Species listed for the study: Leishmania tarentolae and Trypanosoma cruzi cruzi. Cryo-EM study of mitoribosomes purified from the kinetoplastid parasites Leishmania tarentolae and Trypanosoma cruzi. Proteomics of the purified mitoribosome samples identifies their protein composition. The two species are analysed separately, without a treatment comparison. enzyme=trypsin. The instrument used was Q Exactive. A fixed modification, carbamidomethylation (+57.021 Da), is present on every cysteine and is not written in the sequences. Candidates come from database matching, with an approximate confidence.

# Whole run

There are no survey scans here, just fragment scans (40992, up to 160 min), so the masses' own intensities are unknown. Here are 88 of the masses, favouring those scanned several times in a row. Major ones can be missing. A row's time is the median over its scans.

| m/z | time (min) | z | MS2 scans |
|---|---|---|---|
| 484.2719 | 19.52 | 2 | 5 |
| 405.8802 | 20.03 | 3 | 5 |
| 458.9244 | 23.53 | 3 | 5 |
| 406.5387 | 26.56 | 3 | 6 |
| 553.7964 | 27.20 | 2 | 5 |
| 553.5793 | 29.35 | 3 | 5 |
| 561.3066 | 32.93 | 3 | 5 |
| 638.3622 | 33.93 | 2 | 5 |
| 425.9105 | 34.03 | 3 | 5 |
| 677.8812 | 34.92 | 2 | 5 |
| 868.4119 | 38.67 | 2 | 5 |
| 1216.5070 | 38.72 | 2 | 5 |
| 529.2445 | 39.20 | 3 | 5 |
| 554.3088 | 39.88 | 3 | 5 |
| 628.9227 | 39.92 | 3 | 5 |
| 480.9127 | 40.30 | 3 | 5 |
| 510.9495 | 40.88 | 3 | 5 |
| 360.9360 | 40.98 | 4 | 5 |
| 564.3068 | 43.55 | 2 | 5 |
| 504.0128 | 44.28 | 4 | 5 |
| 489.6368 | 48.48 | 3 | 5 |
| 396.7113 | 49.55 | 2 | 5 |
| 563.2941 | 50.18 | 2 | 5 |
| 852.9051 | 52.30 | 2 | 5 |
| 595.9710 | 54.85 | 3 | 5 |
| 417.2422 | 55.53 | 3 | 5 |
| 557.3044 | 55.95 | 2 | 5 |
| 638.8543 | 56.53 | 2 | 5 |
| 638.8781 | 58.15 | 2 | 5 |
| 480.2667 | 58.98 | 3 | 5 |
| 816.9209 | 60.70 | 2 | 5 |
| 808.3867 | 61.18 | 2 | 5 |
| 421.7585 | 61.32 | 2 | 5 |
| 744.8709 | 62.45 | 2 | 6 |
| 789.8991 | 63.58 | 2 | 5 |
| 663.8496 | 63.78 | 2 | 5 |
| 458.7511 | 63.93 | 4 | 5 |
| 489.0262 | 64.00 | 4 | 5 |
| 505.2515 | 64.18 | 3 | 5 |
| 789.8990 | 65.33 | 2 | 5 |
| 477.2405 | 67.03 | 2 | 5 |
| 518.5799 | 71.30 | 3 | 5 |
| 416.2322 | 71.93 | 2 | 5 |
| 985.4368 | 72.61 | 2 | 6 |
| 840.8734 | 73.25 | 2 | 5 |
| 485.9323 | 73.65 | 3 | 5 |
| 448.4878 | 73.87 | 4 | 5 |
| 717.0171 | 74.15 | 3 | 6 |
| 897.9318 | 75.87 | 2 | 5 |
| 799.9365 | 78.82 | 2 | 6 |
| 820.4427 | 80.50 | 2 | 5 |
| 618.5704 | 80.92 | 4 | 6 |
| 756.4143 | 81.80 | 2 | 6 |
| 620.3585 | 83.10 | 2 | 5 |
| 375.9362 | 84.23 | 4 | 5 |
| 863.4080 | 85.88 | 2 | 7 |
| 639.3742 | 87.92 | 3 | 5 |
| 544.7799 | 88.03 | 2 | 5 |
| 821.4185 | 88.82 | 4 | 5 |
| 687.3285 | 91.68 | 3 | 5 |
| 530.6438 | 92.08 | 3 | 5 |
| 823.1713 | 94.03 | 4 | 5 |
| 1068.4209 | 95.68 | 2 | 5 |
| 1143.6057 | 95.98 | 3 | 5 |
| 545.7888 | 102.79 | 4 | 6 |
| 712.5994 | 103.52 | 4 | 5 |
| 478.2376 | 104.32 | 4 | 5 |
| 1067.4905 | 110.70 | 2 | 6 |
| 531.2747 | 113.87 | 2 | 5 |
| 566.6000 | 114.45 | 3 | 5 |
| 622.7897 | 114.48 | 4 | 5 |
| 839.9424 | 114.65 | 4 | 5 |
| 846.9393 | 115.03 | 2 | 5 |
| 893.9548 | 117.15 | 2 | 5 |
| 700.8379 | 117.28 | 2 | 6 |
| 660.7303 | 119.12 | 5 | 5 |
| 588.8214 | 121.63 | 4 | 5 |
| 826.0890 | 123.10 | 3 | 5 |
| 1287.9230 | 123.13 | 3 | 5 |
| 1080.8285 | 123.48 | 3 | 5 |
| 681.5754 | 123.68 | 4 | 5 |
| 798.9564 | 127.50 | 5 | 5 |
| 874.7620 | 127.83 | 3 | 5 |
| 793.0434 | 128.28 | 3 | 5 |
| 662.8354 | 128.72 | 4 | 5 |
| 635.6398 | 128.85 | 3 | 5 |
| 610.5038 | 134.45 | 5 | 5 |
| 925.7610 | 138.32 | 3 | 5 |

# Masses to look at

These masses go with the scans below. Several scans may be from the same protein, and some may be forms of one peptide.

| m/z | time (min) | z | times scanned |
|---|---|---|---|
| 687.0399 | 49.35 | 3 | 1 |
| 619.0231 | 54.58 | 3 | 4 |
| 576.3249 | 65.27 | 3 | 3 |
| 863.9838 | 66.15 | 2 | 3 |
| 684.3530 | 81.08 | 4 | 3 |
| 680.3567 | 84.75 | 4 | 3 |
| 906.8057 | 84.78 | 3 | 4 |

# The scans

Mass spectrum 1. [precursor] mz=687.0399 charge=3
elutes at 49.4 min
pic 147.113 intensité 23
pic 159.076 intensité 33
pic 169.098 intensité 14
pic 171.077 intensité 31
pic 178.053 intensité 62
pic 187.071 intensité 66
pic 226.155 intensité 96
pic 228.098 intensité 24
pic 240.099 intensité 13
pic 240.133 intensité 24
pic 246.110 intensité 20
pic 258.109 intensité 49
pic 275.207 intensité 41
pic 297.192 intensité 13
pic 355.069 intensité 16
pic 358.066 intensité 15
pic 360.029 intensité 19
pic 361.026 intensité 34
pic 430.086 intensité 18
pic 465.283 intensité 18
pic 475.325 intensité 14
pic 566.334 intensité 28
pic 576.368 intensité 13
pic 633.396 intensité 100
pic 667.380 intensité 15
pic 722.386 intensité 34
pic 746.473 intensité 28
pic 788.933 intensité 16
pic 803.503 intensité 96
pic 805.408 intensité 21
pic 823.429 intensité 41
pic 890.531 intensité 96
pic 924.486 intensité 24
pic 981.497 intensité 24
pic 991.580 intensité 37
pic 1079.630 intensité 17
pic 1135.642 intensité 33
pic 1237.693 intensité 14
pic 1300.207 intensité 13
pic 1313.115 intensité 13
Explained peaks: y1 +K = 147.113 | y2 +K = 275.207 | y4 +SI = 475.325 | y5 +T = 576.368 | y6 +G = 633.396 | y7 +I = 746.473 | y8 +G = 803.503 | y9 +S = 890.531 | y10 +T = 991.580 | y12 +GS = 1135.642 | y17 2+ = 788.933 | b2 +AD = 187.071 | b3 +A = 258.109 | b8 = 722.386 | b9 +T = 823.429 | b10 +T = 924.486 | b11 +G = 981.497 | b3-H2O = 240.099 | b9-H2O = 805.408 | a2 = 159.076 | internal AP = 169.098 | internal PK = 226.155 | internal TGS-H2O = 228.098 | internal PAA = 240.133 | internal TGS = 246.110 | internal APK = 297.192 | internal PKPAA = 465.283 | internal PKPAAT = 566.334
Peptide call: ADAPKPAATTGSTSGIGTSIKK - almost certain, 99%

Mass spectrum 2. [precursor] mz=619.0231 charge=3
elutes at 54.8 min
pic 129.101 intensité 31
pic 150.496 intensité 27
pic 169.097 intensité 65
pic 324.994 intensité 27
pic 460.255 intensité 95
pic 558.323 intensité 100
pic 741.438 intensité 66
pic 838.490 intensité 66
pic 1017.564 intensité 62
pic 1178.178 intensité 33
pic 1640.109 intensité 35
Explained peaks: y8 = 741.438 | y9 +P = 838.490 | b6 = 558.323 | b11 = 1017.564 | y1-H2O = 129.101 | internal PA = 169.097 | internal PPPPA = 460.255
Peptide call: KSVSGVPPPPAPPVGGAGRK - about even, 60%

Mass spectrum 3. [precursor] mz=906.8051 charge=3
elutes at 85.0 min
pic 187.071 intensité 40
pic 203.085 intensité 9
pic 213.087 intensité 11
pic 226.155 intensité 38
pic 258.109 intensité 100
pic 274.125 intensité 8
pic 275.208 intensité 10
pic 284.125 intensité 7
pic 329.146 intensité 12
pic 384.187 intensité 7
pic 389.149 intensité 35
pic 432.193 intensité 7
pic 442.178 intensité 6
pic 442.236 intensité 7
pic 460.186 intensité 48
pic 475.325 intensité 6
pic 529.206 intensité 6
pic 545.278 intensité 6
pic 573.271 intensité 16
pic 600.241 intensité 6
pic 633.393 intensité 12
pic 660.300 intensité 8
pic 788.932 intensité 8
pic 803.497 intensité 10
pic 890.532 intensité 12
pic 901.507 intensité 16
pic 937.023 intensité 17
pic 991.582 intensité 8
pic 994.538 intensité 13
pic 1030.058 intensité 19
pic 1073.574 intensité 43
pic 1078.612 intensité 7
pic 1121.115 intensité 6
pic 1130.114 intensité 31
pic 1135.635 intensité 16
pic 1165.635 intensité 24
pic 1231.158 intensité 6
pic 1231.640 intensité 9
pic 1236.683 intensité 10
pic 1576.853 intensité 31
Compared with scan 1, the neutral mass is about 659.30 Da heavier. The peaks in common include scan 1's y2, y4, y6, y8, y9, y10, y12 and y17 2+.
Explained peaks: y2 +KK = 275.208 | y4 +SI = 475.325 | y6 +GT = 633.393 | y8 +GI = 803.497 | y9 +S = 890.532 | y10 +T = 991.582 | y11 +S = 1078.612 | y12 +G = 1135.635 | y13 +T = 1236.683 | y17 = 1576.853 | y17 2+ = 788.932 | y19 2+ +PK = 901.507 | y20 2+ +A = 937.023 | y21 2+ +D = 994.538 | y22 2+ +A = 1030.058 | y23 2+ +S = 1073.574 | y24 2+ +L = 1130.114 | y25 2+ +A = 1165.635 | y26 2+ +M = 1231.158 | b2 +DA = 187.071 | b3 +A = 258.109 | b4 +M = 389.149 | b5 +A = 460.186 | b6 +L = 573.271 | b7 +S = 660.300 | y24-H2O 2+ = 1121.115 | b5-H2O = 442.178 | a5 = 432.193 | a6 = 545.278 | internal AM = 203.085 | internal PK = 226.155 | internal DAP = 284.125
Peptide call: DAAMALSADAPKPAATTGSTSGIGTSIKK - almost certain, 99%

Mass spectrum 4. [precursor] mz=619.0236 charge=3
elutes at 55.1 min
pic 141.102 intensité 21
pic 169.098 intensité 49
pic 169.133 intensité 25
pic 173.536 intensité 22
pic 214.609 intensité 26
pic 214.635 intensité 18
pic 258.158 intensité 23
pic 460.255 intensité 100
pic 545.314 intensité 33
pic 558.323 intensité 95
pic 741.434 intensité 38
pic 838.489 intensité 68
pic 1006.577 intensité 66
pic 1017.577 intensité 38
Explained peaks: y6 = 545.314 | y8 +PV = 741.434 | y9 +P = 838.489 | y11 +PA = 1006.577 | b6 = 558.323 | b11 = 1017.577 | internal PA-CO = 141.102 | internal PA = 169.098 | internal PPPPA = 460.255
Peptide call: KSVSGVPPPPAPPVGGAGRK - highly likely, 90%

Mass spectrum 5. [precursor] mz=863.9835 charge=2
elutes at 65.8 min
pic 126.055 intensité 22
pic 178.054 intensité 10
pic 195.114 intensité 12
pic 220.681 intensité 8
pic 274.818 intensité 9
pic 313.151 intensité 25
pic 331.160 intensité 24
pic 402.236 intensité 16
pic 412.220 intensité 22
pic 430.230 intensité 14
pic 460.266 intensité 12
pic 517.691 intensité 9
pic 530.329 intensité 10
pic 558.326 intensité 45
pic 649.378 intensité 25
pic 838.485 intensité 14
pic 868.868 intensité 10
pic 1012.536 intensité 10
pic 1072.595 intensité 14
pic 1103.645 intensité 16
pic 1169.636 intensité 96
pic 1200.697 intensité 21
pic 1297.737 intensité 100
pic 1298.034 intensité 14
Explained peaks: y9 = 838.485 | y12 +PPA = 1103.645 | y13 +P = 1200.697 | y14 +P = 1297.737 | y14 2+ = 649.378 | b4 = 331.160 | b5 +V = 430.230 | b4-H2O = 313.151 | b5-H2O = 412.220 | a5 = 402.236 | internal PP = 195.114
Peptide call: SVSGVPPPPAPPVGGAGRK - highly likely, 90%

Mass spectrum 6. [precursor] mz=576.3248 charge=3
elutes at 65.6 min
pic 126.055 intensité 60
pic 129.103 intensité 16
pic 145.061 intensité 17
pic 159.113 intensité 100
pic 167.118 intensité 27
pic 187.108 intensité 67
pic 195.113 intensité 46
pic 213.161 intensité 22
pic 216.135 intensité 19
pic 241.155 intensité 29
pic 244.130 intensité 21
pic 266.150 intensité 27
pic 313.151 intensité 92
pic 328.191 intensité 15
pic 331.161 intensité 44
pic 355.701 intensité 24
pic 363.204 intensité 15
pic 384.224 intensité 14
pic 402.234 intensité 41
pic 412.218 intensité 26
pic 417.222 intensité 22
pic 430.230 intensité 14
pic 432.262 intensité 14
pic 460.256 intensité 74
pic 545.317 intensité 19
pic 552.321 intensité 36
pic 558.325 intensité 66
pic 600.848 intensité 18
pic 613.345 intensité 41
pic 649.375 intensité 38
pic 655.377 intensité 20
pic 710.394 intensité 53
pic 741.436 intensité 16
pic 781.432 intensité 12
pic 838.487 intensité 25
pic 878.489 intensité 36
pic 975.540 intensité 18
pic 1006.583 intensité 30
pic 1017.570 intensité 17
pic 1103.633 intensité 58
The same neutral mass as scan 5, at another charge and at about the same time. The peaks in common include scan 5's b4, b5, y9, y12 and y14 2+.
Explained peaks: y6 = 545.317 | y8 +PV = 741.436 | y9 +P = 838.487 | y11 +PA = 1006.583 | y12 +P = 1103.633 | y12 2+ = 552.321 | y13 2+ +P = 600.848 | y14 2+ +P = 649.375 | b2 +SV = 187.108 | b4 +SG = 331.161 | b5 +V = 430.230 | y1-H2O = 129.103 | b4-H2O = 313.151 | b5-H2O = 412.218 | a2 = 159.113 | a5 = 402.234 | internal SG = 145.061 | internal PP-CO = 167.118 | internal PP = 195.113 | internal VSG = 244.130 | internal PPA = 266.150 | internal PPPA = 363.204 | internal PPPPA = 460.256
Peptide call: SVSGVPPPPAPPVGGAGRK - more likely than not, 75% or KSVSGVPPPPAPPVGGAGR - less likely, 15%
Different peptides fit this precursor.

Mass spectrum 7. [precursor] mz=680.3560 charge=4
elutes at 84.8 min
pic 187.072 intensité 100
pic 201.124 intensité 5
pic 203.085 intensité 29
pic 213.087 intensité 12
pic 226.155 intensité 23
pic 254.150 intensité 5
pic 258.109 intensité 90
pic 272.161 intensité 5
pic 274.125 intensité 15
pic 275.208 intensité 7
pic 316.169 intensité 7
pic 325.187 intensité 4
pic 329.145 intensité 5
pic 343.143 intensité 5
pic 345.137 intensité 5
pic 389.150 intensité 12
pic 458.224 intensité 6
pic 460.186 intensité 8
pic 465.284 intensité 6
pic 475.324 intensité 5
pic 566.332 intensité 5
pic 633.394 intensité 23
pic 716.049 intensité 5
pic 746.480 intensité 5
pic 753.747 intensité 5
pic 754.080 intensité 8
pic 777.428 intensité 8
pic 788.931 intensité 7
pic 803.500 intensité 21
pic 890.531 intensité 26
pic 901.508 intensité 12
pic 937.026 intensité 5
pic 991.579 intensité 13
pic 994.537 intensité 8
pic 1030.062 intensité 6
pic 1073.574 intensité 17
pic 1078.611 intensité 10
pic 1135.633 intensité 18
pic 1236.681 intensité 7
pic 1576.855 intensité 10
Same neutral mass as scan 3, at another charge and at about the same time. Shared peaks include that scan's y13, y17, y17 2+, y19 2+, y20 2+, y21 2+, y22 2+ and y23 2+.
Explained peaks: y2 +KK = 275.208 | y4 +SI = 475.324 | y6 +GT = 633.394 | y7 +I = 746.480 | y8 +G = 803.500 | y9 +S = 890.531 | y10 +T = 991.579 | y11 +S = 1078.611 | y12 +G = 1135.633 | y13 +T = 1236.681 | y17 = 1576.855 | y17 2+ = 788.931 | y19 2+ +PK = 901.508 | y20 2+ +A = 937.026 | y21 2+ +D = 994.537 | y22 2+ +A = 1030.062 | y23 2+ +S = 1073.574 | y23 3+ = 716.049 | y24 3+ +L = 753.747 | y25 3+ +A = 777.428 | b2 +DA = 187.072 | b3 +A = 258.109 | b4 +M = 389.150 | b5 +A = 460.186 | internal LS = 201.124 | internal AM = 203.085 | internal PK = 226.155 | internal ALS-H2O = 254.150 | internal ALS = 272.161 | internal MAL = 316.169 | internal PKPAA = 465.284 | internal PKPAAT = 566.332 | y24 3+ iso1 = 754.080
Peptide call: DAAMALSADAPKPAATTGSTSGIGTSIKK - almost certain, 99%

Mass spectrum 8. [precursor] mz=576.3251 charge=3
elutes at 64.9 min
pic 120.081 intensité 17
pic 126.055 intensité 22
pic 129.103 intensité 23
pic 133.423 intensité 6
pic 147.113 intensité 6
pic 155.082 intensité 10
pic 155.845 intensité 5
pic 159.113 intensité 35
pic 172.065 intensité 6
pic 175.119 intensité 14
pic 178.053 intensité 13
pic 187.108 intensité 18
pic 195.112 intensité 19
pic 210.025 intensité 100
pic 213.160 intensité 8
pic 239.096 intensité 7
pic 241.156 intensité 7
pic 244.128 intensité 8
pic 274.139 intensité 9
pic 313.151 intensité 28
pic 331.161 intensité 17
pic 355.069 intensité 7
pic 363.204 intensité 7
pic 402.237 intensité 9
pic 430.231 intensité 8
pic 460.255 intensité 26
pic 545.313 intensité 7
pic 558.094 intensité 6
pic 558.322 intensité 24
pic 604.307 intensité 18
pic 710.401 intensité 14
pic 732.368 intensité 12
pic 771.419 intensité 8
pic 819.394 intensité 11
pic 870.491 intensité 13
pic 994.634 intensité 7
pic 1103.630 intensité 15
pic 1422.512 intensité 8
Same neutral mass as scan 5, in a different charge state. The peaks in common include scan 5's b4, b5 and y12.
Explained peaks: y1 +K = 147.113 | y6 = 545.313 | y12 = 1103.630 | b2 +SV = 187.108 | b3 +S = 274.139 | b4 +G = 331.161 | b5 +V = 430.231 | y1-H2O = 129.103 | b4-H2O = 313.151 | a2 = 159.113 | a5 = 402.237 | internal VSG = 244.128 | internal PPPA = 363.204 | internal PPPPA = 460.255
Peptide call: SVSGVPPPPAPPVGGAGRK - highly likely, 90%
Probably mixed in: LQAHIHAVPGTATNASGAATAGER (4+), giving y1 = 175.119 | y6 = 604.307 | y8 = 732.368 | y9 = 819.394 | b8 = 870.491

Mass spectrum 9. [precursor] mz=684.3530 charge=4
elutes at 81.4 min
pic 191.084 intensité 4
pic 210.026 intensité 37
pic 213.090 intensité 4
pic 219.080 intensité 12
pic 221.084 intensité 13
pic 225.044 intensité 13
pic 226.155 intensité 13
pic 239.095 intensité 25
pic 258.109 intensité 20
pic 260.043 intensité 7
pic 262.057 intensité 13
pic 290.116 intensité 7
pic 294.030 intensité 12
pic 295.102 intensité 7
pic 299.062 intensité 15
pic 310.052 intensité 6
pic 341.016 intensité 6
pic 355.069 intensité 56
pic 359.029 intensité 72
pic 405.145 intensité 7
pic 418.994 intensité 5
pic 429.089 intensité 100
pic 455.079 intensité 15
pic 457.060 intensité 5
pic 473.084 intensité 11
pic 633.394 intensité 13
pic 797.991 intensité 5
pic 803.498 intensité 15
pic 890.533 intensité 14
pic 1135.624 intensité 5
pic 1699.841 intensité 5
Against scan 7, this peptide measures about 15.99 Da heavier. Recurring here: scan 7's b3, y6, y8, y9 and y12. Moved by the same mass: that scan's b4 to 405.145.
Explained peaks: y6 = 633.394 | y8 +GI = 803.498 | y9 +S = 890.533 | y12 +GST = 1135.624 | b3 +DAA = 258.109 | b4 +M[+15.9949] = 405.145
Peptide call: DAAM[+15.9949]ALSADAPKPAATTGSTSGIGTSIKK - about even, 60%

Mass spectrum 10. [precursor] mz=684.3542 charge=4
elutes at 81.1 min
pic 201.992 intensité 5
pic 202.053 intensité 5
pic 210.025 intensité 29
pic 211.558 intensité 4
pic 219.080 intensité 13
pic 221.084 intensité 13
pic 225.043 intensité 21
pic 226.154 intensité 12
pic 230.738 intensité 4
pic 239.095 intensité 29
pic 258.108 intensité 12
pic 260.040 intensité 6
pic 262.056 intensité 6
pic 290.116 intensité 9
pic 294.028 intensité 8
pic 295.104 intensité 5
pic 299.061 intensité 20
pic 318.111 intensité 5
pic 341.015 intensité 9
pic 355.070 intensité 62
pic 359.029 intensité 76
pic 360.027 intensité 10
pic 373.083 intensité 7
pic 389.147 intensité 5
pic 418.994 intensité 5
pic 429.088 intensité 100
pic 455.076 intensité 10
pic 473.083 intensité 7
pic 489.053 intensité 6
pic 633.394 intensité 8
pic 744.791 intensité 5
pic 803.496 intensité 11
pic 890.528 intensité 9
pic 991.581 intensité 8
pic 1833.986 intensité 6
Relative to scan 7, the neutral mass is about 15.99 Da heavier. Recurring here: scan 7's b3, y6, y8, y9 and y10.
Explained peaks: y6 = 633.394 | y8 +GI = 803.496 | y9 +S = 890.528 | y10 +T = 991.581 | b3 +DAA = 258.108
Peptide call: DAAM[+15.9949]ALSADAPKPAATTGSTSGIGTSIKK - about even, 60%

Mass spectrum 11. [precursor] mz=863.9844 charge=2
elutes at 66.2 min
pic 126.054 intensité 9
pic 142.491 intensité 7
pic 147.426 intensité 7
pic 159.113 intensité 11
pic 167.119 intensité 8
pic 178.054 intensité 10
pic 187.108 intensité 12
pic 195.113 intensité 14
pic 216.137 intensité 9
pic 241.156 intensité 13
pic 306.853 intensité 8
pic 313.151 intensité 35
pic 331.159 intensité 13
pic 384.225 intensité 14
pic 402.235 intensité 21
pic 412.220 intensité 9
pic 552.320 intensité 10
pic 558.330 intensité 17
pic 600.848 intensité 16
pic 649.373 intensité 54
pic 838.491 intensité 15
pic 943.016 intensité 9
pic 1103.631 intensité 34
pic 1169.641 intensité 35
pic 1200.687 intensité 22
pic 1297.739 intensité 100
Same neutral mass as scan 8, at another charge. Shared peaks include scan 8's b2, b4 and y12.
Explained peaks: y9 = 838.491 | y12 +PPA = 1103.631 | y12 2+ = 552.320 | y13 +P = 1200.687 | y13 2+ = 600.848 | y14 +P = 1297.739 | y14 2+ = 649.373 | b2 +SV = 187.108 | b4 +SG = 331.159 | b4-H2O = 313.151 | b5-H2O = 412.220 | a2 = 159.113 | internal PP-CO = 167.119 | internal PP = 195.113
Peptide call: SVSGVPPPPAPPVGGAGRK - highly likely, 90%

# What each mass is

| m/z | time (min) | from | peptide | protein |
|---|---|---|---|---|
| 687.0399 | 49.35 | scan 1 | ADAPKPAATTGSTSGIGTSIKK | Uncharacterized protein (A0A640KEJ8) |
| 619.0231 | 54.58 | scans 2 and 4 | KSVSGVPPPPAPPVGGAGRK | Uncharacterized protein (A0A640KEJ8) |
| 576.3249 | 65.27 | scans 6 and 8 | SVSGVPPPPAPPVGGAGRK | Uncharacterized protein (A0A640KEJ8) |
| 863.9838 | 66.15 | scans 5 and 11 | SVSGVPPPPAPPVGGAGRK | Uncharacterized protein (A0A640KEJ8) |
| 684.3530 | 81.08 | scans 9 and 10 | DAAM[+15.9949]ALSADAPKPAATTGSTSGIGTSIKK (uncertain) | Uncharacterized protein (A0A640KEJ8), if the peptide is right |
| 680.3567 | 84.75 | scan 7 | DAAMALSADAPKPAATTGSTSGIGTSIKK | Uncharacterized protein (A0A640KEJ8) |
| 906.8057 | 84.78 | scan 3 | DAAMALSADAPKPAATTGSTSGIGTSIKK | Uncharacterized protein (A0A640KEJ8) |

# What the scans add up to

- Scans 1, 3, 4, 5, 7, 8 and 11: 4 peptides of Uncharacterized protein (LtaPh_1706900, A0A640KEJ8). These scans cover residues 18-65 of its 416 residues. Scans 2, 6, 9 and 10 may belong here too.